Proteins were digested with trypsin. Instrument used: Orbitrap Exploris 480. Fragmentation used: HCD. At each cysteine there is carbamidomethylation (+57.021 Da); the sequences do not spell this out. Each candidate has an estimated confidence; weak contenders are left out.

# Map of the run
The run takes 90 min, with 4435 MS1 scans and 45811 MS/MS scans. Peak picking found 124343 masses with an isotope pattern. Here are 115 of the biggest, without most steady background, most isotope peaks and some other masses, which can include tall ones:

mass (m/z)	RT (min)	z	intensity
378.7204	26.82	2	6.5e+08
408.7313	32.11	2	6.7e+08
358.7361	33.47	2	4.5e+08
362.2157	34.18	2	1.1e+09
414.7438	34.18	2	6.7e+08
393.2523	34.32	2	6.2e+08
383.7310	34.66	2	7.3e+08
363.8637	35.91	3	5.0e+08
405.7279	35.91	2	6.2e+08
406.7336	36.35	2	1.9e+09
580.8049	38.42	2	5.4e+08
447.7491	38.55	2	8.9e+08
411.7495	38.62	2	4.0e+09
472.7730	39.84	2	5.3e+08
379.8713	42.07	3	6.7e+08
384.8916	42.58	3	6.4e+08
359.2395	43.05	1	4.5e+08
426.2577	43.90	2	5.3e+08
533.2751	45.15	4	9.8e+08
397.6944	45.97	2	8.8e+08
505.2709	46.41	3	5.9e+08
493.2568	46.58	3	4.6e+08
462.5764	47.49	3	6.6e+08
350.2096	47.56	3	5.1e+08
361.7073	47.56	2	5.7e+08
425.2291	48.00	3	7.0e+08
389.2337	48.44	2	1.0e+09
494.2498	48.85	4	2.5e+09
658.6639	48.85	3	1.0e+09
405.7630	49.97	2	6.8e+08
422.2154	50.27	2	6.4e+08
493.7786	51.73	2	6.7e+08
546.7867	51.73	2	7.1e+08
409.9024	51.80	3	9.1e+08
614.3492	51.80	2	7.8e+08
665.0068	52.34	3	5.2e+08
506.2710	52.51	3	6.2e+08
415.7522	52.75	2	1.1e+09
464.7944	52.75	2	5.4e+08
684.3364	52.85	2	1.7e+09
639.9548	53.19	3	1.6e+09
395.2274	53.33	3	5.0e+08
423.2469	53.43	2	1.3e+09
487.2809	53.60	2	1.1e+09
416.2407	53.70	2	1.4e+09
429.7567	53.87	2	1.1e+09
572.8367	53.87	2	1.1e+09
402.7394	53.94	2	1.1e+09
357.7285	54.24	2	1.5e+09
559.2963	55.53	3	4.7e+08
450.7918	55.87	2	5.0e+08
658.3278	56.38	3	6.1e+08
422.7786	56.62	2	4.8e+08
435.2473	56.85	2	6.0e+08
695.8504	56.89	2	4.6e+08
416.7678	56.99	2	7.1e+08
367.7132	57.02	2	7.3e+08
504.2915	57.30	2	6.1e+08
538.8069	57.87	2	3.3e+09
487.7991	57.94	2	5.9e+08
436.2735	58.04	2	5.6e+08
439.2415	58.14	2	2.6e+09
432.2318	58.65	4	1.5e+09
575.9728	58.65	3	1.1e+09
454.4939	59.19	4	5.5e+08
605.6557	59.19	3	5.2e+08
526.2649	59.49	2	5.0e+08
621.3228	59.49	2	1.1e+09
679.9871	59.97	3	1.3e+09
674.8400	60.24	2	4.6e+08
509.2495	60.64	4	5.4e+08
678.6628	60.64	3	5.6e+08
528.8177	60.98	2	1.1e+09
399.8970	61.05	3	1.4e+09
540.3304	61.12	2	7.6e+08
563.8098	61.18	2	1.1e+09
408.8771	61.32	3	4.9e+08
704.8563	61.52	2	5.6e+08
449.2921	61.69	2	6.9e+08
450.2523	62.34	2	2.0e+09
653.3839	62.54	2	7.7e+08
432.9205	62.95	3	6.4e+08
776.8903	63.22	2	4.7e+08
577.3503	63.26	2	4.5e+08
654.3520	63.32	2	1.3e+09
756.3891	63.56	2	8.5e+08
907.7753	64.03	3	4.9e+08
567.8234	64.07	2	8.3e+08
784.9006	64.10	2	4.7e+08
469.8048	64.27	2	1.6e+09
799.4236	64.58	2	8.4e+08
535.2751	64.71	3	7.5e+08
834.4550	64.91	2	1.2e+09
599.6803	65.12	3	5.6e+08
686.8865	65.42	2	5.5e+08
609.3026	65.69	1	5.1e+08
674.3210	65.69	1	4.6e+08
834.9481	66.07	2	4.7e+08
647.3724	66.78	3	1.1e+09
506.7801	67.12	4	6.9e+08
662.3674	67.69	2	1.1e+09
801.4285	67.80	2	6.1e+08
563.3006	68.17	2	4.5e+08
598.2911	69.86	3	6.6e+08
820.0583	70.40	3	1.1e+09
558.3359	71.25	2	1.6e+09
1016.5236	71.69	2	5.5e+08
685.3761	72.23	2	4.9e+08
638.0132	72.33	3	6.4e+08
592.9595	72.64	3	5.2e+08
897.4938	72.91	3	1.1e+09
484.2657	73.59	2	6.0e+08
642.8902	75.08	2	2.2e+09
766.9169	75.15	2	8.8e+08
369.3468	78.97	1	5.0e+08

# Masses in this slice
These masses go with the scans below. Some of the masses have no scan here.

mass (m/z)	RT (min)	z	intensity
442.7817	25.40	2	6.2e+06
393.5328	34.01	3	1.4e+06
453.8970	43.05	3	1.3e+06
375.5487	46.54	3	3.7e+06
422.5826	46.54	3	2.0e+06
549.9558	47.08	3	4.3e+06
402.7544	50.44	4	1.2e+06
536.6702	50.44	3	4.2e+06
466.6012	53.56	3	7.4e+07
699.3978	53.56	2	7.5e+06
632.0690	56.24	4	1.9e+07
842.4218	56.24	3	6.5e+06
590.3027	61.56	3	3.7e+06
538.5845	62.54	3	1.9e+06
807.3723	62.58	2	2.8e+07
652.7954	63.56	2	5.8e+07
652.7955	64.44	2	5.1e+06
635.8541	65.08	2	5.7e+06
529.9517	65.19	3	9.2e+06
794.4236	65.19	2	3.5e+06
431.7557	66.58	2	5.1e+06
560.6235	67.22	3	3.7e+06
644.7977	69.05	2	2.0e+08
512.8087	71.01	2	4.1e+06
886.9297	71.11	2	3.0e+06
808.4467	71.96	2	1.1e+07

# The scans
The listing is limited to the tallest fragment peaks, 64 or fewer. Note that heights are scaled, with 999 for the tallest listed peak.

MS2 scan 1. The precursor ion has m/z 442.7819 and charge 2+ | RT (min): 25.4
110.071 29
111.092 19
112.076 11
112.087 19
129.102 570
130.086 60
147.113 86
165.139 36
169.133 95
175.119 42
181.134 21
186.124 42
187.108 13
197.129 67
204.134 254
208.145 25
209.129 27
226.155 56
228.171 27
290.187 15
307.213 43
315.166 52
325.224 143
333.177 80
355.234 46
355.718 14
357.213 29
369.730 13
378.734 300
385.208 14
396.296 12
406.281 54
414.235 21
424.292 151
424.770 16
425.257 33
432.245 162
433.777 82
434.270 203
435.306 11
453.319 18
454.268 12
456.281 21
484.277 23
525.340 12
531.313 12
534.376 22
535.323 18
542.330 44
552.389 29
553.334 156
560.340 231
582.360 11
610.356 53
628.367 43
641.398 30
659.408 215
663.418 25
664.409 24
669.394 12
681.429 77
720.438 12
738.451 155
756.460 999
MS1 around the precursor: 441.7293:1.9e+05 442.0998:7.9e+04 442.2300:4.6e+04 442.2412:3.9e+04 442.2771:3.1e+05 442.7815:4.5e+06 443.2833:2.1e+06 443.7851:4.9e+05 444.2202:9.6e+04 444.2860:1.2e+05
Annotation: [(147.113, "y1 +K"), (204.134, "y2 +G"), (333.177, "y3 +E"), (432.245, "y4 +V"), (560.340, "y5 +K"), (659.408, "y6 +V"), (756.460, "y7 +P"), (378.734, "y7++"), (226.155, "b2 +KP"), (325.224, "b3 +V"), (453.319, "b4 +K"), (552.389, "b5 +V"), (681.429, "b6 +E"), (738.451, "b7 +G"), (369.730, "b7++"), (129.102, "y1-H2O"), (130.086, "y1-NH3"), (186.124, "y2-H2O"), (187.108, "y2-NH3"), (315.166, "y3-H2O"), (414.235, "y4-H2O"), (542.330, "y5-H2O"), (641.398, "y6-H2O"), (208.145, "b2-H2O"), (209.129, "b2-NH3"), (307.213, "b3-H2O"), (435.306, "b4-H2O"), (534.376, "b5-H2O"), (663.418, "b6-H2O"), (664.409, "b6-NH3"), (720.438, "b7-H2O"), (433.777, "p-H2O++"), (434.270, "p-NH3++"), (169.133, "int PV-CO"), (197.129, "int PV"), (228.171, "int VK"), (357.213, "int KVE"), (424.292, "int PVKV"), (456.281, "int VKVE"), (553.334, "int PVKVE"), (610.356, "int PVKVEG")]
Plausible peptides:
- KPVKVEGK: 99%

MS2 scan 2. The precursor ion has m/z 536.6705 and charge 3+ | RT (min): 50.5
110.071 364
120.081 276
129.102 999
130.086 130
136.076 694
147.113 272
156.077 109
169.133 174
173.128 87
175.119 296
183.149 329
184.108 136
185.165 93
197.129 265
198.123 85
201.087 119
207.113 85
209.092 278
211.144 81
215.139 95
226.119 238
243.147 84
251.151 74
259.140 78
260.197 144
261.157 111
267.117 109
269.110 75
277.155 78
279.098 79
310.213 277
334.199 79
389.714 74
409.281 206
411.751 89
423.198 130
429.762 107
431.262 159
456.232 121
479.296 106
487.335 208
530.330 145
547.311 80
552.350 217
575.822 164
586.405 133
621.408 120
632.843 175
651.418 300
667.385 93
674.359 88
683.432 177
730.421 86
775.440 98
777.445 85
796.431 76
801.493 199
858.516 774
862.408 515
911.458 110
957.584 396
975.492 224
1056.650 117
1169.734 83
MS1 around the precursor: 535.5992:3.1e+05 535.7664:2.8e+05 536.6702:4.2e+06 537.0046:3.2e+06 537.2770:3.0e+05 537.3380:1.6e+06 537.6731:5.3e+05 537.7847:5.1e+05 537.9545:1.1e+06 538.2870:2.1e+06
Annotation: [(147.113, "y1 +K"), (487.335, "y4 +ALR"), (586.405, "y5 +V"), (801.493, "y8 +GGT"), (858.516, "y9 +G"), (429.762, "y9++"), (957.584, "y10 +V"), (479.296, "y10++"), (1056.650, "y11 +V"), (1169.734, "y12 +L"), (683.432, "y14++ +PV"), (243.147, "b2 +NK"), (552.350, "b5 +PVL"), (651.418, "b6 +V"), (129.102, "y1-H2O"), (130.086, "y1-NH3"), (226.119, "b2-NH3"), (310.213, "int PVL"), (409.281, "int PVLV")]
Plausible peptides:
- NKPVLVVGGGTVALRK: 99%

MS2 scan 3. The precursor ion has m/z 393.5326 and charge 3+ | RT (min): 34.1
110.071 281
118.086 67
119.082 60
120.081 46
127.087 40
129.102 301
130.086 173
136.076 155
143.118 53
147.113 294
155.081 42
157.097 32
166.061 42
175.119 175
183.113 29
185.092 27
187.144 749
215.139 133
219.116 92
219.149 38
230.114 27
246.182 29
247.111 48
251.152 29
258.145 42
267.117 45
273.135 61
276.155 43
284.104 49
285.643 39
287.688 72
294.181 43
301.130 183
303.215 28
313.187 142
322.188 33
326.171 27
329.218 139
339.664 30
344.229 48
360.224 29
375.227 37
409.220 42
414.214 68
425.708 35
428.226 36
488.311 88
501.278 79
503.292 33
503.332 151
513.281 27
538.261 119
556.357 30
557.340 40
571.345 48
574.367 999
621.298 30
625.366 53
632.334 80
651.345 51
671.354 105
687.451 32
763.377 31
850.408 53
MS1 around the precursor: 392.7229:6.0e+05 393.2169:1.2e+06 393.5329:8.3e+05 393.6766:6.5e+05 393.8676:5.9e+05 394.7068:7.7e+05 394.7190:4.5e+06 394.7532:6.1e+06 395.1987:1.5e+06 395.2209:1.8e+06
Annotation: [(147.113, "y1 +K"), (303.215, "y2 +R"), (503.292, "y4 +EA"), (632.334, "y5 +E"), (763.377, "y6 +M"), (850.408, "y7 +S"), (425.708, "y7++"), (230.114, "b2 +TQ"), (129.102, "y1-H2O"), (130.086, "y1-NH3")]
Plausible peptides:
- TQVSMEEARK: 90%

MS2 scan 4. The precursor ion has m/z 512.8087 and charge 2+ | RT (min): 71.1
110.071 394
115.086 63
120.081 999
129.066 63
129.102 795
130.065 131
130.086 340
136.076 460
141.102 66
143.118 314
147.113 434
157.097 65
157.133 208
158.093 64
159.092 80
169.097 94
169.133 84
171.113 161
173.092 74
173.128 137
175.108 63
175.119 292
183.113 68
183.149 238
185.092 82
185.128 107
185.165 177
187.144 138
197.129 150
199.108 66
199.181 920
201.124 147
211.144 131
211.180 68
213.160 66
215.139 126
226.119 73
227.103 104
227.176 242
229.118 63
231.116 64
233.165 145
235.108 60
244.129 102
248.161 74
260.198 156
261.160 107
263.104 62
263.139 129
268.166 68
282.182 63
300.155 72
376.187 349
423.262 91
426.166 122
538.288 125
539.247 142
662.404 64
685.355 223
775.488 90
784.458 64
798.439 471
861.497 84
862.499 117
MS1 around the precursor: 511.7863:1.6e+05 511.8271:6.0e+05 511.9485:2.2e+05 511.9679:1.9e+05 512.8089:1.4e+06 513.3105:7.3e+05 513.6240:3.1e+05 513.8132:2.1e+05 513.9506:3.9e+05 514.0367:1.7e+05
Annotation: [(147.113, "y1 +K"), (260.198, "y2 +I"), (423.262, "y3 +Y"), (538.288, "y4 +D"), (685.355, "y5 +F"), (798.439, "y6 +L"), (227.176, "b2 +LI"), (129.102, "y1-H2O"), (130.086, "y1-NH3"), (199.181, "a2"), (376.187, "int LFD"), (426.166, "int FDY"), (539.247, "int LFDY"), (120.081, "F immonium"), (136.076, "Y immonium")]
Plausible peptides:
- LILFDYIK: 98%

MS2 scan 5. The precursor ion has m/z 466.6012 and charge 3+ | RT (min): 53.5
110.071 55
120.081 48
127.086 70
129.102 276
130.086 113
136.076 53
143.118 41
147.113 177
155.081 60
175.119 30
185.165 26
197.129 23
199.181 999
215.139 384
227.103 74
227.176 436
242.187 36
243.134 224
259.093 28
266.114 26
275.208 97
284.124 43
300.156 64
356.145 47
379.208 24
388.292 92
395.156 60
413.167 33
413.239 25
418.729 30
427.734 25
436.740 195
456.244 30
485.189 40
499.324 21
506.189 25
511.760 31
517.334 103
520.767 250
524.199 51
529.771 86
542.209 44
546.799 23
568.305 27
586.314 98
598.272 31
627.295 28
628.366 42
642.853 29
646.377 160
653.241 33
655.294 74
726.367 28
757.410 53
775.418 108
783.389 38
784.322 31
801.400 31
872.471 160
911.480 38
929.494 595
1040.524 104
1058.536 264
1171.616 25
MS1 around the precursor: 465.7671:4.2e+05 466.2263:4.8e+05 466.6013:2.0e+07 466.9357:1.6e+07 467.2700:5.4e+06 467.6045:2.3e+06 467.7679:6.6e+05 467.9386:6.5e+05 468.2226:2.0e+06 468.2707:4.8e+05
Annotation: [(147.113, "y1 +K"), (275.208, "y2 +K"), (388.292, "y3 +L"), (517.334, "y4 +E"), (646.377, "y5 +E"), (775.418, "y6 +E"), (872.471, "y7 +P"), (436.740, "y7++"), (929.494, "y8 +G"), (1058.536, "y9 +E"), (529.771, "y9++"), (1171.616, "y10 +L"), (586.314, "y10++"), (642.853, "y11++ +L"), (227.176, "b2 +IL"), (129.102, "y1-H2O"), (130.086, "y1-NH3"), (499.324, "y4-H2O"), (628.366, "y5-H2O"), (757.410, "y6-H2O"), (379.208, "y6-H2O++"), (427.734, "y7-H2O++"), (911.480, "y8-H2O"), (456.244, "y8-H2O++"), (1040.524, "y9-H2O"), (520.767, "y9-H2O++"), (199.181, "a2"), (127.086, "int GP-CO"), (155.081, "int GP"), (215.139, "int LE-CO"), (227.103, "int PE"), (242.187, "int LK"), (243.134, "int LE"), (259.093, "int EE"), (266.114, "int EGP-H2O"), (284.124, "int EGP"), (300.156, "int LEG"), (356.145, "int PEE"), (413.167, "int EGPE"), (413.239, "int LLEG"), (485.189, "int PEEE"), (598.272, "int PEEEL"), (726.367, "int PEEELK")]
Plausible peptides:
- ILLEGPEEELKK: 99%

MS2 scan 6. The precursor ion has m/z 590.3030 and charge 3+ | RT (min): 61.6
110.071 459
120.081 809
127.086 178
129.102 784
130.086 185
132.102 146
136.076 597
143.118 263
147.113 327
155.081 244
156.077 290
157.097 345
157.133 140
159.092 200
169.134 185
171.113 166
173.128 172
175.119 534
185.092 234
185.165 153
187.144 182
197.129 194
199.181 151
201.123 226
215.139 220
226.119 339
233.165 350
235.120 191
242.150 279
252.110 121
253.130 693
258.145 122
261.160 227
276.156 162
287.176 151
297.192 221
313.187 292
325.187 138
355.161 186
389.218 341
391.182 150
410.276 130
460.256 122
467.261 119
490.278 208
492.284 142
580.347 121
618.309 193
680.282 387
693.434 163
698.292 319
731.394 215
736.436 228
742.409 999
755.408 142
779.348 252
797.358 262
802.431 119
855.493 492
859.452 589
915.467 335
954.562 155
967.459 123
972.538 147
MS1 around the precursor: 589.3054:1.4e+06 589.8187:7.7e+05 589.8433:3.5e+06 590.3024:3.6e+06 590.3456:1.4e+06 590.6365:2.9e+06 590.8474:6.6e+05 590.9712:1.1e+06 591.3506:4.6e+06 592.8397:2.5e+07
Annotation: [(147.113, "y1 +K"), (276.156, "y2 +E"), (391.182, "y3 +D"), (618.309, "y5 +QV"), (731.394, "y6 +L"), (802.431, "y7 +A"), (859.452, "y8 +G"), (972.538, "y9 +L"), (252.110, "b3 +GGH"), (698.292, "b7"), (797.358, "b8 +V"), (967.459, "b10 +LG"), (129.102, "y1-H2O"), (130.086, "y1-NH3"), (258.145, "y2-H2O"), (680.282, "b7-H2O"), (779.348, "b8-H2O"), (242.150, "int LGA"), (313.187, "int ALQ"), (110.071, "H immonium")]
Plausible peptides:
- GGHVDMTVLGALQVDEK: 99%

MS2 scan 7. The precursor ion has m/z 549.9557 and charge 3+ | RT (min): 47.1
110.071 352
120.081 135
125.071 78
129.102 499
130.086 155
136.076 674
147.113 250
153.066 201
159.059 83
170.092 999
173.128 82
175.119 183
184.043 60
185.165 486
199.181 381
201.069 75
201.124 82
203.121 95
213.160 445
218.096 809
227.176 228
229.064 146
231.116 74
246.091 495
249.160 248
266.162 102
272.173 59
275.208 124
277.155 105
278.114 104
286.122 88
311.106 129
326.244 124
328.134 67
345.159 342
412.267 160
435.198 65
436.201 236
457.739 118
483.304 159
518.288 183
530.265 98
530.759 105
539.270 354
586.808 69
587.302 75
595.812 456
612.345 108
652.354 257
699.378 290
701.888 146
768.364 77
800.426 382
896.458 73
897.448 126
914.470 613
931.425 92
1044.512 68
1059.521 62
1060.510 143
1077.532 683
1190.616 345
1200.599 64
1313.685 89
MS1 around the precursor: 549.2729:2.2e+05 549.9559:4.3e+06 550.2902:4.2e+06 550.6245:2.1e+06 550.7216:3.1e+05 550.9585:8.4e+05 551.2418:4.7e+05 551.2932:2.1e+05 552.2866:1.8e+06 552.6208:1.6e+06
Annotation: [(147.113, "y1 +K"), (275.208, "y2 +K"), (412.267, "y3 +H"), (483.304, "y4 +A"), (612.345, "y5 +E"), (699.378, "y6 +S"), (800.426, "y7 +T"), (914.470, "y8 +N"), (457.739, "y8++"), (1077.532, "y9 +Y"), (539.270, "y9++"), (1190.616, "y10 +L"), (595.812, "y10++"), (652.354, "y11++ +I"), (701.888, "y12++ +V"), (246.091, "b2 +NM"), (345.159, "b3 +V"), (129.102, "y1-H2O"), (130.086, "y1-NH3"), (896.458, "y8-H2O"), (897.448, "y8-NH3"), (1059.521, "y9-H2O"), (1060.510, "y9-NH3"), (530.265, "y9-H2O++"), (530.759, "y9-NH3++"), (586.808, "y10-H2O++"), (587.302, "y10-NH3++"), (229.064, "b2-NH3"), (328.134, "b3-NH3"), (218.096, "a2"), (185.165, "int VI-CO"), (199.181, "int IL-CO"), (203.121, "int MV-CO"), (213.160, "int VI"), (227.176, "int IL"), (231.116, "int MV"), (249.160, "int LY-CO"), (266.162, "int HK"), (277.155, "int LY"), (278.114, "int YN"), (326.244, "int VIL"), (110.071, "H immonium"), (136.076, "Y immonium")]
Plausible peptides:
- NMVILYNTSEAHKK: 99%

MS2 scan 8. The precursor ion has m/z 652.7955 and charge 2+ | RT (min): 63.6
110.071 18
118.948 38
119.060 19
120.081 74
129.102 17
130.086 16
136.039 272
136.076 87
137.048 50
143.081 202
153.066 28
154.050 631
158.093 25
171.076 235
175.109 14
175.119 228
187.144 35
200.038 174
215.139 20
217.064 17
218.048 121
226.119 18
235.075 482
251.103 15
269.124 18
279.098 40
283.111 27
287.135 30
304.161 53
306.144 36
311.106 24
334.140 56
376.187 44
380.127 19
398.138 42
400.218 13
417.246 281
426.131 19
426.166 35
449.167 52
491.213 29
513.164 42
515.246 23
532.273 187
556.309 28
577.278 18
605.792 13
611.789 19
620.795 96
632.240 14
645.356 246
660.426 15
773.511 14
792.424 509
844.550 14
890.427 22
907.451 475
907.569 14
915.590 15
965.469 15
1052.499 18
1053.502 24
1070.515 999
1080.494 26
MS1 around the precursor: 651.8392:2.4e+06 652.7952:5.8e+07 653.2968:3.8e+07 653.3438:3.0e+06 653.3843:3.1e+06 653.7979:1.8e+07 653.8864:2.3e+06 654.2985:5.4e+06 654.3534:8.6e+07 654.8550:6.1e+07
Annotation: [(175.119, "y1 +R"), (304.161, "y2 +E"), (417.246, "y3 +I"), (532.273, "y4 +D"), (645.356, "y5 +L"), (792.424, "y6 +F"), (907.451, "y7 +D"), (1070.515, "y8 +Y"), (235.075, "b2 +SM(+15.99)"), (398.138, "b3 +Y"), (513.164, "b4 +D"), (158.093, "y1-NH3"), (287.135, "y2-NH3"), (400.218, "y3-NH3"), (515.246, "y4-NH3"), (890.427, "y7-NH3"), (1052.499, "y8-H2O"), (171.076, "b2-CH4SO"), (217.064, "b2-H2O"), (334.140, "b3-CH4SO"), (380.127, "b3-H2O"), (449.167, "b4-CH4SO"), (620.795, "p-CH4SO++"), (251.103, "int YD-CO"), (279.098, "int YD"), (283.111, "int M(+15.99)Y-CO"), (311.106, "int M(+15.99)Y"), (376.187, "int DFL"), (426.131, "int M(+15.99)YD"), (426.166, "int YDF"), (491.213, "int DFLD"), (120.081, "F immonium"), (136.076, "Y immonium")]
Plausible peptides:
- SM(+15.99)YDFLDIER: 99%
Apparently also in the isolation window: TTSTAAITLVLSK [z=2] - y6 660.426, y7 773.511, y8 844.550, y9 915.590

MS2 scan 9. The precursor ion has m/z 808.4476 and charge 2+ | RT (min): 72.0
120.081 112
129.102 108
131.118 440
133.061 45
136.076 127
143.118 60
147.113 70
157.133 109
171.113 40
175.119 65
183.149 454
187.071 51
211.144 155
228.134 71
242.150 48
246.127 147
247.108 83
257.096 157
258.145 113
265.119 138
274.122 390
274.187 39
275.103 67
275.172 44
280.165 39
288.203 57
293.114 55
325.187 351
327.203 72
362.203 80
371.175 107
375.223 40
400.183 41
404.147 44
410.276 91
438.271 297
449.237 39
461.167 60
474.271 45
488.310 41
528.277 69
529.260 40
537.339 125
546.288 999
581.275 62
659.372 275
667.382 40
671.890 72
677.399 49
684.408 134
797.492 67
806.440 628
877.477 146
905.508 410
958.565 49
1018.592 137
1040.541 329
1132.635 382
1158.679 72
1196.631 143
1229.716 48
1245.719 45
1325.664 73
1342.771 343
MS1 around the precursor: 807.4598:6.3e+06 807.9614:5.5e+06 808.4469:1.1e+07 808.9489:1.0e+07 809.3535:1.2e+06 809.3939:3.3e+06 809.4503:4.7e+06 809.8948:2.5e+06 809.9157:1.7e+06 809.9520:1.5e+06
Annotation: [(147.113, "y1 +K"), (275.172, "y2 +Q"), (362.203, "y3 +S"), (449.237, "y4 +S"), (546.288, "y5 +P"), (659.372, "y6 +L"), (806.440, "y7 +F"), (905.508, "y8 +V"), (1018.592, "y9 +L"), (1132.635, "y10 +N"), (1245.719, "y11 +I"), (1342.771, "y12 +P"), (671.890, "y12++"), (274.122, "b2 +LC"), (371.175, "b3 +P"), (129.102, "y1-H2O"), (258.145, "y2-NH3"), (528.277, "y5-H2O"), (529.260, "y5-NH3"), (581.275, "b5-NH3"), (246.127, "a2"), (183.149, "int PI-CO"), (211.144, "int PI"), (228.134, "int IN"), (325.187, "int PIN"), (327.203, "int NLV"), (400.183, "int PSSQ"), (438.271, "int PINL"), (474.271, "int NLVF"), (537.339, "int PINLV"), (684.408, "int PINLVF"), (120.081, "F immonium")]
Plausible peptides:
- LCPINLVFLPSSQK: 99%
Apparently also in the isolation window: EYEGVYAEIFELR [z=2] - y1 175.119, y2 288.203, b2 293.114, y5 677.399, y7 877.477, y8 1040.541, y10 1196.631

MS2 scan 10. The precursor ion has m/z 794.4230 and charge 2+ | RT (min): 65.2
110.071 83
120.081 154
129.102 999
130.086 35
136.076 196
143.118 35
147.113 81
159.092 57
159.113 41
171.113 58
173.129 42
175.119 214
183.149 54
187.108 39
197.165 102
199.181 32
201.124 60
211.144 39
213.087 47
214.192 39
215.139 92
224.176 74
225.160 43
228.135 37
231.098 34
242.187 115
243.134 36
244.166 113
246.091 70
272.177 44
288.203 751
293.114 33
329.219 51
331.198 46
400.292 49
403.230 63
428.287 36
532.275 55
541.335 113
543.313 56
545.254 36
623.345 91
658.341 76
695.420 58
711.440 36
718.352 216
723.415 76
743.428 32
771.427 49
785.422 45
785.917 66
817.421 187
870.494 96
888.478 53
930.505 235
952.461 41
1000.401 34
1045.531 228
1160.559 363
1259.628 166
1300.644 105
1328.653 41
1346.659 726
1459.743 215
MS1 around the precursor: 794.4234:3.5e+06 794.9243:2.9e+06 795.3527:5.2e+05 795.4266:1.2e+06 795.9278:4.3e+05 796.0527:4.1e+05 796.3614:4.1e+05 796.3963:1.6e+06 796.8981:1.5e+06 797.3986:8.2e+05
Annotation: [(175.119, "y1 +R"), (288.203, "y2 +I"), (403.230, "y3 +D"), (532.275, "y4 +E"), (718.352, "y5 +W"), (817.421, "y6 +V"), (930.505, "y7 +L"), (1045.531, "y8 +D"), (1160.559, "y9 +D"), (1259.628, "y10 +V"), (1346.659, "y11 +S"), (1459.743, "y12 +L"), (242.187, "b2 +KL"), (329.219, "b3 +S"), (428.287, "b4 +V"), (543.313, "b5 +D"), (658.341, "b6 +D"), (771.427, "b7 +L"), (870.494, "b8 +V"), (1300.644, "b11 +WED"), (1328.653, "y11-H2O"), (224.176, "b2-H2O"), (225.160, "b2-NH3"), (214.192, "a2"), (400.292, "a4"), (743.428, "a7"), (785.422, "p-H2O++"), (785.917, "p-NH3++"), (159.113, "int SV-CO"), (173.129, "int LS-CO"), (187.108, "int SV"), (201.124, "int LS"), (159.092, "W immonium")]
Plausible peptides:
- KLSVDDLVWEDIR: 99%

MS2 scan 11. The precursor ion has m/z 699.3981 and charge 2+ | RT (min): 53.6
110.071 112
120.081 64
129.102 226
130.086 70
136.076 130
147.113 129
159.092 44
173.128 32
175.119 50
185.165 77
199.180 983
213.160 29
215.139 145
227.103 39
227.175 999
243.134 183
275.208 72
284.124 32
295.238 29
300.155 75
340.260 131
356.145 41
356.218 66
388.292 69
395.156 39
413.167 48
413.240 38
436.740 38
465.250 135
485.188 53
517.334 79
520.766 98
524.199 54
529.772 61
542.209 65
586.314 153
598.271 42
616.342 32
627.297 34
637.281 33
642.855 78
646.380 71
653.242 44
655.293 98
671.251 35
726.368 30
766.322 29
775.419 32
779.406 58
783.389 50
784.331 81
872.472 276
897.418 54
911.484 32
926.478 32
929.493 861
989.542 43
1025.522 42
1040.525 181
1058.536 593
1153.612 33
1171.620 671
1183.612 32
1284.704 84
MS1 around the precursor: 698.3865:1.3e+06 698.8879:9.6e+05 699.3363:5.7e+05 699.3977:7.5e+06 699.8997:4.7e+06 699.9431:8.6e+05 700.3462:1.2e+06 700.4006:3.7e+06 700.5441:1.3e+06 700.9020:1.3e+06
The same neutral mass as scan 5, in a different charge state and at about the same time. Recurring here: that scan's y7, y7++, y8, y9, y9++, y10, y10++ and y11++.
Annotation: [(147.113, "y1 +K"), (275.208, "y2 +K"), (388.292, "y3 +L"), (517.334, "y4 +E"), (646.380, "y5 +E"), (775.419, "y6 +E"), (872.472, "y7 +P"), (436.740, "y7++"), (929.493, "y8 +G"), (465.250, "y8++"), (1058.536, "y9 +E"), (529.772, "y9++"), (1171.620, "y10 +L"), (586.314, "y10++"), (1284.704, "y11 +L"), (642.855, "y11++"), (227.175, "b2 +IL"), (340.260, "b3 +L"), (129.102, "y1-H2O"), (130.086, "y1-NH3"), (911.484, "y8-H2O"), (1040.525, "y9-H2O"), (520.766, "y9-H2O++"), (1153.612, "y10-H2O"), (199.180, "a2"), (215.139, "int LE-CO"), (227.103, "int PE"), (243.134, "int LE"), (284.124, "int EGP"), (300.155, "int LEG"), (356.145, "int PEE"), (356.218, "int LLE"), (413.167, "int EGPE"), (413.240, "int LLEG"), (485.188, "int PEEE"), (598.271, "int PEEEL"), (726.368, "int PEEELK")]
Plausible peptides:
- ILLEGPEEELKK: 99%

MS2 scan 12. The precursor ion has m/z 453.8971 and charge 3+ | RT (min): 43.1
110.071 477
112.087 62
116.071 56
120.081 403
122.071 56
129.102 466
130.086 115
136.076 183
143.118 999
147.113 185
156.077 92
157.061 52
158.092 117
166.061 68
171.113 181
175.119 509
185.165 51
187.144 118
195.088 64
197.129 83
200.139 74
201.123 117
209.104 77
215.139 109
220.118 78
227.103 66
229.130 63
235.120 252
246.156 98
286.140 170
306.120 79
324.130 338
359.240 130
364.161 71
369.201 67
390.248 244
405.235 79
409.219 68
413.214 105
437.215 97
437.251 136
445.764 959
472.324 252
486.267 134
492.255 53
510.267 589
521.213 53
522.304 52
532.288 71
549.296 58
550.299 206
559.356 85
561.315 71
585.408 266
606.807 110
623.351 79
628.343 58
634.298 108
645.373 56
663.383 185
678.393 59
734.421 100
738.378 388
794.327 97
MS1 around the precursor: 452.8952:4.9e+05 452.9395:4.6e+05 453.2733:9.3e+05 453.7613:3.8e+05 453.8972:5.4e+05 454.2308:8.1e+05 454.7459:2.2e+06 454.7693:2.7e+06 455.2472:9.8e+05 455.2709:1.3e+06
Annotation: [(175.119, "y1 +R"), (369.201, "y3 +GH"), (549.296, "y10++"), (606.807, "y11++ +D"), (158.092, "y1-NH3"), (110.071, "H immonium"), (112.087, "R-NH3 immonium"), (120.081, "F immonium")]
Plausible peptides:
- FDDRVTSGLGHR: 90%

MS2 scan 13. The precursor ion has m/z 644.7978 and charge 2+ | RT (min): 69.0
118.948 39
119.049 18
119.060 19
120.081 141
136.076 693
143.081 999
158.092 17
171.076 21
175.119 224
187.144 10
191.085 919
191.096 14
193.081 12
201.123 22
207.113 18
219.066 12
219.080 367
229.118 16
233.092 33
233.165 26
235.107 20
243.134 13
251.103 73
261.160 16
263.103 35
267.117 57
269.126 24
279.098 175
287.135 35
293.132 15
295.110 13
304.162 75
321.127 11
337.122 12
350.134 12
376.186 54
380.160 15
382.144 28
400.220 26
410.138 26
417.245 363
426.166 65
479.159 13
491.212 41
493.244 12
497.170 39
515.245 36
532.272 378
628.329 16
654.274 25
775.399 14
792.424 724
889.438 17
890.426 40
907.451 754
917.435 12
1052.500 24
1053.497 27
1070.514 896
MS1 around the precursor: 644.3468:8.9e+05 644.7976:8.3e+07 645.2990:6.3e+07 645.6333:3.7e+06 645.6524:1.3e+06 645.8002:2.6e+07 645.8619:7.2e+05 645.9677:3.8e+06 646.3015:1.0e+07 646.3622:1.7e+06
Compared with scan 8, this peptide measures about 16.00 Da lighter. Shared peaks include that scan's y1, y2, y3, y4, y6, y7 and y8. Moved by the same mass: that scan's b2 to 219.080, b3 to 382.144, b4 to 497.170.
Annotation: [(175.119, "y1 +R"), (304.162, "y2 +E"), (417.245, "y3 +I"), (532.272, "y4 +D"), (792.424, "y6 +FL"), (907.451, "y7 +D"), (1070.514, "y8 +Y"), (219.080, "b2 +SM"), (382.144, "b3 +Y"), (497.170, "b4 +D"), (158.092, "y1-NH3"), (287.135, "y2-NH3"), (400.220, "y3-NH3"), (515.245, "y4-NH3"), (628.329, "y5-NH3"), (775.399, "y6-NH3"), (889.438, "y7-H2O"), (890.426, "y7-NH3"), (1052.500, "y8-H2O"), (1053.497, "y8-NH3"), (479.159, "b4-H2O"), (191.085, "a2"), (201.123, "int LD-CO"), (229.118, "int LD"), (233.165, "int FL-CO"), (235.107, "int DF-CO"), (243.134, "int IE"), (251.103, "int YD-CO"), (261.160, "int FL"), (263.103, "int DF"), (267.117, "int MY-CO"), (279.098, "int YD"), (295.110, "int MY"), (376.186, "int DFL"), (410.138, "int MYD"), (426.166, "int YDF"), (491.212, "int DFLD"), (120.081, "F immonium"), (136.076, "Y immonium")]
Plausible peptides:
- SMYDFLDIER: 99%

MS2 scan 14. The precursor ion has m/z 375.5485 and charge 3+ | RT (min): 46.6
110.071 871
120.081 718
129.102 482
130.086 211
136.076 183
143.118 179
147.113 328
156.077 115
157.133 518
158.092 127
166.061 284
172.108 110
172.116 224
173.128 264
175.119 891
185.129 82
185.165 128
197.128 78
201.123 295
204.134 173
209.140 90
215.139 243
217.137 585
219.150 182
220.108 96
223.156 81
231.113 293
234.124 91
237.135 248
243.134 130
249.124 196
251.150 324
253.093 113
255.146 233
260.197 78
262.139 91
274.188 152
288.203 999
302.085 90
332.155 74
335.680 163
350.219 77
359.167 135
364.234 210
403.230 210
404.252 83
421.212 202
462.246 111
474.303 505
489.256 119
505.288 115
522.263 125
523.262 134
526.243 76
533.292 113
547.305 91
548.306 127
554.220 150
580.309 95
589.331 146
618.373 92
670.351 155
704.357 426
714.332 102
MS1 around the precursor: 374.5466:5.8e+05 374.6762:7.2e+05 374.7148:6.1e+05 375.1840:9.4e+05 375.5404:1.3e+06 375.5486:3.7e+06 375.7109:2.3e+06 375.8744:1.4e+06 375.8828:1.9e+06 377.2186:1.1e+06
Annotation: [(147.113, "y1 +K"), (204.134, "y2 +G"), (404.252, "y4 +TV"), (533.292, "y5 +E"), (670.351, "y6 +H"), (335.680, "y6++"), (243.134, "b2 +IE"), (129.102, "y1-H2O"), (130.086, "y1-NH3"), (215.139, "a2"), (110.071, "H immonium")]
Plausible peptides:
- IELVHETVGK: 99%

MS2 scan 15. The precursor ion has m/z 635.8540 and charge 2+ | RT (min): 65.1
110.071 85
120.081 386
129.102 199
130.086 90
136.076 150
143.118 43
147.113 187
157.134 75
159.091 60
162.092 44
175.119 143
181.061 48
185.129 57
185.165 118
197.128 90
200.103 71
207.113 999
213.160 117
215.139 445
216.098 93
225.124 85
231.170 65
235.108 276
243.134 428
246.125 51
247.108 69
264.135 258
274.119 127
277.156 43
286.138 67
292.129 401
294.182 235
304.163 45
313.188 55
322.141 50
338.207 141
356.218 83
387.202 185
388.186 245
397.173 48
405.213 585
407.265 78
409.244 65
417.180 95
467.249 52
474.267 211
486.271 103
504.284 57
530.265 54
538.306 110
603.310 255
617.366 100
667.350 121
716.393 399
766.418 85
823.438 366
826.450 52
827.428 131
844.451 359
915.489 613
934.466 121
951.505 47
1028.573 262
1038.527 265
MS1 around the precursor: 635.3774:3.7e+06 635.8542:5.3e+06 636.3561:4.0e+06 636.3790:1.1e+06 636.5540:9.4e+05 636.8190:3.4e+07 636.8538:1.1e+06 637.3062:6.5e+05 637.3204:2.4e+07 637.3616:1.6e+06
Annotation: [(175.119, "y1 +R"), (304.163, "y2 +E"), (474.267, "y4 +GL"), (603.310, "y5 +E"), (716.393, "y6 +L"), (844.451, "y7 +Q"), (915.489, "y8 +A"), (1028.573, "y9 +L"), (243.134, "b2 +EL"), (356.218, "b3 +L"), (827.428, "y7-NH3"), (225.124, "b2-H2O"), (338.207, "b3-H2O"), (409.244, "b4-H2O"), (215.139, "a2"), (313.188, "int LAQ")]
Plausible peptides:
- ELLAQLEGLER: 99%

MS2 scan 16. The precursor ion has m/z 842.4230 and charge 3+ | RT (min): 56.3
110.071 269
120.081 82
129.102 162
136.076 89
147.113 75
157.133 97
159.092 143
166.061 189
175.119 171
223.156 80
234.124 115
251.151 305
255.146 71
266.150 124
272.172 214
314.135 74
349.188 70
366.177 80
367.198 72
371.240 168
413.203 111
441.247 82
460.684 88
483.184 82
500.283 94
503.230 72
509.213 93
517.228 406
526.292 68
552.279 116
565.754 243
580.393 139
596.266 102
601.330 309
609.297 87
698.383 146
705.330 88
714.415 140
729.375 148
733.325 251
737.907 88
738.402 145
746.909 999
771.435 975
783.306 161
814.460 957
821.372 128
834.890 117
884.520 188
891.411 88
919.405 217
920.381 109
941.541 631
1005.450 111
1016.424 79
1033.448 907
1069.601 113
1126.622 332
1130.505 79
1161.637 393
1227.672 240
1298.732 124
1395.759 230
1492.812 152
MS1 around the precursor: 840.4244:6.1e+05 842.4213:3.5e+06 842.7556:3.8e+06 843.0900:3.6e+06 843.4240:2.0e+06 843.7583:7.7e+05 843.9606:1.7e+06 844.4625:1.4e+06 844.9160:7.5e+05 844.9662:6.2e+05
Annotation: [(175.119, "y1 +R"), (272.172, "y2 +P"), (371.240, "y3 +V"), (500.283, "y4 +E"), (601.330, "y5 +T"), (714.415, "y6 +L"), (771.435, "y7 +G"), (884.520, "y8 +I"), (941.541, "y9 +G"), (1069.601, "y10 +Q"), (1126.622, "y11 +G"), (1227.672, "y12 +T"), (1395.759, "y14 +PA"), (698.383, "y14++"), (1492.812, "y15 +P"), (746.909, "y15++"), (251.151, "b2 +IH"), (366.177, "b3 +D"), (596.266, "b5 +TE"), (733.325, "b6 +H"), (919.405, "b7 +W"), (1033.448, "b8 +N"), (517.228, "b8++"), (1130.505, "b9 +P"), (565.754, "b9++"), (821.372, "b15++"), (255.146, "y2-NH3"), (737.907, "y15-H2O++"), (738.402, "y15-NH3++"), (1016.424, "b8-NH3"), (223.156, "a2"), (705.330, "a6"), (891.411, "a7"), (1005.450, "a8"), (266.150, "int PPA"), (367.198, "int PPAT"), (483.184, "int HDTE"), (552.279, "int PPATGQ"), (110.071, "H immonium"), (159.092, "W immonium")]
Plausible peptides:
- IHDTEHWNPPATGQGIGLTEVPR: 99%

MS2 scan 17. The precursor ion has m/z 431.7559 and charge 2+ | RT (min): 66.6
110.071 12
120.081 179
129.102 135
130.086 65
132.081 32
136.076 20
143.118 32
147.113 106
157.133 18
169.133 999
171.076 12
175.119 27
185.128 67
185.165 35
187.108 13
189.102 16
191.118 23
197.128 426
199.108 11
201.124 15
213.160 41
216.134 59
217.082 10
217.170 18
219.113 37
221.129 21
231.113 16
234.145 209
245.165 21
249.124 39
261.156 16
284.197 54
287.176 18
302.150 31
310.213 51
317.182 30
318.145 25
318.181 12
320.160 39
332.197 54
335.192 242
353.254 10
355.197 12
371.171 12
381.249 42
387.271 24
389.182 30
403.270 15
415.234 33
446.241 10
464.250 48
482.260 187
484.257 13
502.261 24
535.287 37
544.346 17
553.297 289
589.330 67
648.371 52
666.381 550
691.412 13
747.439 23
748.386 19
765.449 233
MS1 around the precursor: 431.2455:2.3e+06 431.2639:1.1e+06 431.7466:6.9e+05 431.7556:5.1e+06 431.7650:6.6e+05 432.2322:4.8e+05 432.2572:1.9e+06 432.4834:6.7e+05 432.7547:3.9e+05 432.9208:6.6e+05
Annotation: [(147.113, "y1 +K"), (234.145, "y2 +S"), (335.192, "y3 +T"), (482.260, "y4 +F"), (553.297, "y5 +A"), (666.381, "y6 +I"), (765.449, "y7 +V"), (197.128, "b2 +PV"), (310.213, "b3 +I"), (381.249, "b4 +A"), (129.102, "y1-H2O"), (130.086, "y1-NH3"), (216.134, "y2-H2O"), (317.182, "y3-H2O"), (464.250, "y4-H2O"), (535.287, "y5-H2O"), (648.371, "y6-H2O"), (747.439, "y7-H2O"), (169.133, "a2"), (353.254, "a4"), (157.133, "int IA-CO"), (185.128, "int IA"), (185.165, "int VI-CO"), (191.118, "int AF-CO"), (213.160, "int VI"), (219.113, "int AF"), (221.129, "int FT-CO"), (231.113, "int FT-H2O"), (249.124, "int FT"), (284.197, "int VIA"), (302.150, "int AFT-H2O"), (320.160, "int AFT"), (332.197, "int IAF"), (120.081, "F immonium")]
Plausible peptides:
- PVIAFTSK: 99%

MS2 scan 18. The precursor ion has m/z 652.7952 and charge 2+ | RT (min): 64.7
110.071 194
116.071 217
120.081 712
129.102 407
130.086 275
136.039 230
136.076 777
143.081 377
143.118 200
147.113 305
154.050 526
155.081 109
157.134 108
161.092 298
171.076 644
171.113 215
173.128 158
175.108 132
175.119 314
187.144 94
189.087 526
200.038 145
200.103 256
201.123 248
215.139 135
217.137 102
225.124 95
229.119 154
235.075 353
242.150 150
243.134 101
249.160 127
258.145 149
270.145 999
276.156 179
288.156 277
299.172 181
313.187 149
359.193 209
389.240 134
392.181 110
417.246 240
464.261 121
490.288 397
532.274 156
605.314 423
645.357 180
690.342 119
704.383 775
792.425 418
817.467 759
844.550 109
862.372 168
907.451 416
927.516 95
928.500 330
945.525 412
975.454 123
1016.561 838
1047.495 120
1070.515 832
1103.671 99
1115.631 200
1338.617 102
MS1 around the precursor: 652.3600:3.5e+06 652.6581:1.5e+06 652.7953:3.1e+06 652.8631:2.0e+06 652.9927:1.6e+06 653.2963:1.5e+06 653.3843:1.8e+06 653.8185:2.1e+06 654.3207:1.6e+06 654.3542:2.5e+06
Same precursor as scan 8. The peaks in common include scan 8's b2, y1, y3, y4, y5, y6, y7 and y8.
Annotation: [(175.119, "y1 +R"), (417.246, "y3 +IE"), (532.274, "y4 +D"), (645.357, "y5 +L"), (792.425, "y6 +F"), (907.451, "y7 +D"), (1070.515, "y8 +Y"), (235.075, "b2 +SM(+15.99)"), (171.076, "b2-CH4SO"), (120.081, "F immonium"), (136.076, "Y immonium")]
Plausible peptides:
- SM(+15.99)YDFLDIER: 99%
Apparently also in the isolation window: STVAQIVDTLEK [z=2] - y1 147.113, b2 189.087, y2 276.156, b3 288.156, b4 359.193, y3 389.240, y4 490.288, y5 605.314, y6 704.383, y7 817.467, y8 945.525, y9 1016.561, y10 1115.631

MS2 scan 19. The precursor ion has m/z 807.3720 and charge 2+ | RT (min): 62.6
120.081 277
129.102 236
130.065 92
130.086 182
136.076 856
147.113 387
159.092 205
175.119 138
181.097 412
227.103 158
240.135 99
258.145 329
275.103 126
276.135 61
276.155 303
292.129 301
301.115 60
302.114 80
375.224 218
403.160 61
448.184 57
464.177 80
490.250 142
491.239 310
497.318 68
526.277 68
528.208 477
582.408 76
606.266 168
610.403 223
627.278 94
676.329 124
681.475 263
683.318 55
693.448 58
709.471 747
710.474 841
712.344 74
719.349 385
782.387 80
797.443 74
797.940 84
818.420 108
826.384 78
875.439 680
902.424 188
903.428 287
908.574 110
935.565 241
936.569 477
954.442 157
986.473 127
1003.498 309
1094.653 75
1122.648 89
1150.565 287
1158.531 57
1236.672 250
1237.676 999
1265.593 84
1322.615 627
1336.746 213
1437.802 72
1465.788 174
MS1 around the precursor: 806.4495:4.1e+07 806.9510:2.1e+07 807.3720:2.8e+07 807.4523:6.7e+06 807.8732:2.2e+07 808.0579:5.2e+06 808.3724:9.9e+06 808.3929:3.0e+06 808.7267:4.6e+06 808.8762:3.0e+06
Annotation: [(175.119, "y1 +R"), (491.239, "y4 +NMA"), (606.266, "y5 +D"), (719.349, "y6 +L"), (818.420, "y7 +V"), (875.439, "y8 +G"), (1003.498, "y9 +Q"), (1150.565, "y10 +F"), (1265.593, "y11 +D"), (1322.615, "y12 +G"), (292.129, "b2 +YQ"), (464.177, "b4 +GD"), (986.473, "y9-NH3"), (275.103, "b2-NH3"), (301.115, "int QGD"), (448.184, "int QGDF"), (120.081, "F immonium"), (136.076, "Y immonium")]
Plausible peptides:
- YQGDFQGVLDNMAR: 99%
Apparently also in the isolation window: RGIAVIVPEWDVEK [z=2] - y1 147.113, y2 276.155, y3 375.224, y4 490.250, b5 497.318, b6 610.403, y5 676.329, b7 709.471, y7 902.424, b9 935.565, b11 1236.672

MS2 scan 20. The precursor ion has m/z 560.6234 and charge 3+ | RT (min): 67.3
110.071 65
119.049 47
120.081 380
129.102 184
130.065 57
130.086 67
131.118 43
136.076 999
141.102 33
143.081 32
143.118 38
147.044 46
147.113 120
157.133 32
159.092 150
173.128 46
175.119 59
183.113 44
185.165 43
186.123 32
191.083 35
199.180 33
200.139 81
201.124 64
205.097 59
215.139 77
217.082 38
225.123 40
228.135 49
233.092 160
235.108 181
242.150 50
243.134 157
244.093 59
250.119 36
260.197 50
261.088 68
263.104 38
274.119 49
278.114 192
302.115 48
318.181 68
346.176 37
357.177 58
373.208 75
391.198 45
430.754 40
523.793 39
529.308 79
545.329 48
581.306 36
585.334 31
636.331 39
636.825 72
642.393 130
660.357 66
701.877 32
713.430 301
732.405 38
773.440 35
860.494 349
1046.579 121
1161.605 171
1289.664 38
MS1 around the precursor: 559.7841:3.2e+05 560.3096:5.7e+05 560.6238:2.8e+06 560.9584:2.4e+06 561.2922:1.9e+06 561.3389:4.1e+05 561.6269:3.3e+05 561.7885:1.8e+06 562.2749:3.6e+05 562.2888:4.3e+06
Annotation: [(147.113, "y1 +K"), (373.208, "y3 +PE"), (529.308, "y4 +R"), (642.393, "y5 +L"), (713.430, "y6 +A"), (860.494, "y7 +F"), (430.754, "y7++"), (1046.579, "y8 +W"), (523.793, "y8++"), (1161.605, "y9 +D"), (581.306, "y9++"), (1289.664, "y10 +Q"), (701.877, "y11++ +L"), (278.114, "b2 +YN"), (391.198, "b3 +L"), (129.102, "y1-H2O"), (130.086, "y1-NH3"), (636.331, "y10-H2O++"), (636.825, "y10-NH3++"), (261.088, "b2-NH3"), (250.119, "a2"), (200.139, "int NL-CO"), (228.135, "int NL"), (242.150, "int LQ"), (244.093, "int QD"), (274.119, "int DW-CO"), (302.115, "int DW"), (357.177, "int LQD"), (120.081, "F immonium"), (136.076, "Y immonium"), (159.092, "W immonium")]
Plausible peptides:
- YNLQDWFALRPEK: 99%

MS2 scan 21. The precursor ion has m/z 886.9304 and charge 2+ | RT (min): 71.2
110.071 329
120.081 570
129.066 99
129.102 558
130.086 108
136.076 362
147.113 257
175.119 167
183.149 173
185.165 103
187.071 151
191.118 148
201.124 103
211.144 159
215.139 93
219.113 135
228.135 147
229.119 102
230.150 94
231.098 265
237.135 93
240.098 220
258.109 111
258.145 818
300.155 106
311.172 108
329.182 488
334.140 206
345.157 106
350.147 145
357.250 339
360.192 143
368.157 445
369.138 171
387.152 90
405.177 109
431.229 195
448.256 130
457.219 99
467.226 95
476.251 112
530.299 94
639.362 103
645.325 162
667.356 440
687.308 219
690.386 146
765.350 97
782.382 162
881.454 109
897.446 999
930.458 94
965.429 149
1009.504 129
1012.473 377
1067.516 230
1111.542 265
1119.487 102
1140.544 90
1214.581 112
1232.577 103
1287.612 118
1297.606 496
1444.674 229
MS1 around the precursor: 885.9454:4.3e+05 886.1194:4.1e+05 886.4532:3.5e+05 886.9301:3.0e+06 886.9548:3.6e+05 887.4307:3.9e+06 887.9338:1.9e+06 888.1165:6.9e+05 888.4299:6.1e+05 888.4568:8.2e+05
Annotation: [(231.098, "y2 +PD"), (368.157, "y3 +H"), (467.226, "y4 +V"), (687.308, "y6 +GY"), (897.446, "y8 +PL"), (1012.473, "y9 +D"), (1111.542, "y10 +V"), (1297.606, "y12 +GE"), (1444.674, "y13 +F"), (258.145, "b3 +SGI"), (329.182, "b4 +A"), (476.251, "b5 +F"), (350.147, "y3-H2O"), (782.382, "y7-H2O"), (311.172, "b4-H2O"), (230.150, "a3"), (448.256, "a5"), (183.149, "int PL-CO"), (187.071, "int GE"), (191.118, "int AF-CO"), (201.124, "int EV-CO"), (211.144, "int PL"), (219.113, "int AF"), (229.119, "int EV"), (237.135, "int VH"), (334.140, "int FGE"), (405.177, "int AFGE"), (431.229, "int PLGY"), (457.219, "int GYVH"), (530.299, "int PLGYV"), (667.356, "int PLGYVH"), (110.071, "H immonium"), (120.081, "F immonium"), (136.076, "Y immonium")]
Plausible peptides:
- SGIAFGEVDPLGYVHPD: 99%

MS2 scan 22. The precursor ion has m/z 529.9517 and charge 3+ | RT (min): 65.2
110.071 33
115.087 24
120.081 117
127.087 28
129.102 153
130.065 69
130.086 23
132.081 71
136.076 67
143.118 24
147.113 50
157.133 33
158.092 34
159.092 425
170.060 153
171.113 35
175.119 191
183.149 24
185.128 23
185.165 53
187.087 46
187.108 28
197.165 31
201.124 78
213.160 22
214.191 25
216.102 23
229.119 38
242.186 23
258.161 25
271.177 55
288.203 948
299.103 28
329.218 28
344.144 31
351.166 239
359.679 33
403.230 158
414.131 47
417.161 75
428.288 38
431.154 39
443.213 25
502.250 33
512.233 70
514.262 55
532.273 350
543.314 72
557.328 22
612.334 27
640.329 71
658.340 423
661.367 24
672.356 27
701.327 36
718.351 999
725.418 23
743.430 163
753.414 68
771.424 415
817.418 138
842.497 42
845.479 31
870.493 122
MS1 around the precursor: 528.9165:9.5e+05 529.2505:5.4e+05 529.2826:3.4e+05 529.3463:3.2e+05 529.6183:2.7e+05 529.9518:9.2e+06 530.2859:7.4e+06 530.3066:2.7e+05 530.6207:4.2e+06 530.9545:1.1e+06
The same neutral mass as scan 10, at another charge and at about the same time. The peaks in common include scan 10's b7, b8, y1, y2, y3, y4, y5 and y6.
Annotation: [(175.119, "y1 +R"), (288.203, "y2 +I"), (403.230, "y3 +D"), (532.273, "y4 +E"), (718.351, "y5 +W"), (359.679, "y5++"), (817.418, "y6 +V"), (242.186, "b2 +KL"), (329.218, "b3 +S"), (428.288, "b4 +V"), (543.314, "b5 +D"), (658.340, "b6 +D"), (771.424, "b7 +L"), (870.493, "b8 +V"), (158.092, "y1-NH3"), (271.177, "y2-NH3"), (514.262, "y4-H2O"), (701.327, "y5-NH3"), (351.166, "y5-NH3++"), (640.329, "b6-H2O"), (753.414, "b7-H2O"), (214.191, "a2"), (743.430, "a7"), (842.497, "a8"), (185.165, "int LV-CO"), (187.108, "int SV"), (201.124, "int LS"), (213.160, "int LV"), (229.119, "int DL"), (344.144, "int DDL"), (417.161, "int SVDD"), (431.154, "int WED"), (443.213, "int VDDL"), (159.092, "W immonium")]
Plausible peptides:
- KLSVDDLVWEDIR: 99%

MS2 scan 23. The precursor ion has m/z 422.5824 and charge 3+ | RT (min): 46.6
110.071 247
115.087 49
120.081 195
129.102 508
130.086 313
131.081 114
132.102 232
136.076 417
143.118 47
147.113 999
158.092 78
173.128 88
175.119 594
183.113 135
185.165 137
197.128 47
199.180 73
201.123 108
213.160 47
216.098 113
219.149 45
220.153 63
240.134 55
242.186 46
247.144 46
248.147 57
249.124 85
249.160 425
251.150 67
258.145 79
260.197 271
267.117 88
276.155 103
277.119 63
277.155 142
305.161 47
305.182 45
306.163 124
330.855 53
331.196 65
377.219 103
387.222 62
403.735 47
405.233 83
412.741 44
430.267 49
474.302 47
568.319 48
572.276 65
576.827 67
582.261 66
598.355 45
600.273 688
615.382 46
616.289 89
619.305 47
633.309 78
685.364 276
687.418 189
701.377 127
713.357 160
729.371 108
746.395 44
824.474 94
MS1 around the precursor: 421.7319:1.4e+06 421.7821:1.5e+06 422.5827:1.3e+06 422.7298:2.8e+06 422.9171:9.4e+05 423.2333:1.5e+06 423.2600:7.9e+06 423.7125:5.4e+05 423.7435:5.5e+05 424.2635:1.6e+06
Annotation: [(175.119, "y1 +R"), (687.418, "y6"), (824.474, "y7 +H"), (412.741, "y7++"), (576.827, "y10++ +SQI"), (201.123, "b2 +IS"), (158.092, "y1-NH3"), (403.735, "y7-H2O++"), (568.319, "y10-NH3++"), (183.113, "b2-H2O"), (173.128, "a2"), (110.071, "H immonium")]
Plausible peptides:
- ISQIHSQAILR: 70%
- ISQLHSQAILR: 30%
The sequence fits with Ile and with Leu.

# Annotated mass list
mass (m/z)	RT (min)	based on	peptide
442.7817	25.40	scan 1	KPVKVEGK
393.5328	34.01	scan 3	TQVSMEEARK
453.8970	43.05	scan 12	FDDRVTSGLGHR
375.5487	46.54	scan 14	IELVHETVGK
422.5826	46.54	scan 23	ISQIHSQAILR (I or L uncertain)
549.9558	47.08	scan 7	NMVILYNTSEAHKK
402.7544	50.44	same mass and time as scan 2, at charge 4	NKPVLVVGGGTVALRK
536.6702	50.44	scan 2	NKPVLVVGGGTVALRK
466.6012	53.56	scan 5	ILLEGPEEELKK
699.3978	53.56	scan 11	ILLEGPEEELKK
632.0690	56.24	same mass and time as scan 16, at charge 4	IHDTEHWNPPATGQGIGLTEVPR
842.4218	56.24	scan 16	IHDTEHWNPPATGQGIGLTEVPR
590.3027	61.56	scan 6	GGHVDMTVLGALQVDEK
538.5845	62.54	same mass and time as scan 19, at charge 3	YQGDFQGVLDNMAR
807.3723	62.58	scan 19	YQGDFQGVLDNMAR
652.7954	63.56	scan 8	SM(+15.99)YDFLDIER
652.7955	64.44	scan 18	SM(+15.99)YDFLDIER
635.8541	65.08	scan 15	ELLAQLEGLER
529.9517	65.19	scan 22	KLSVDDLVWEDIR
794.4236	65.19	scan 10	KLSVDDLVWEDIR
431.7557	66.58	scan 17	PVIAFTSK
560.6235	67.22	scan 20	YNLQDWFALRPEK
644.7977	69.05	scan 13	SMYDFLDIER
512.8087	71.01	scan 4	LILFDYIK
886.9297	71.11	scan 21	SGIAFGEVDPLGYVHPD
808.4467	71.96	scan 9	LCPINLVFLPSSQK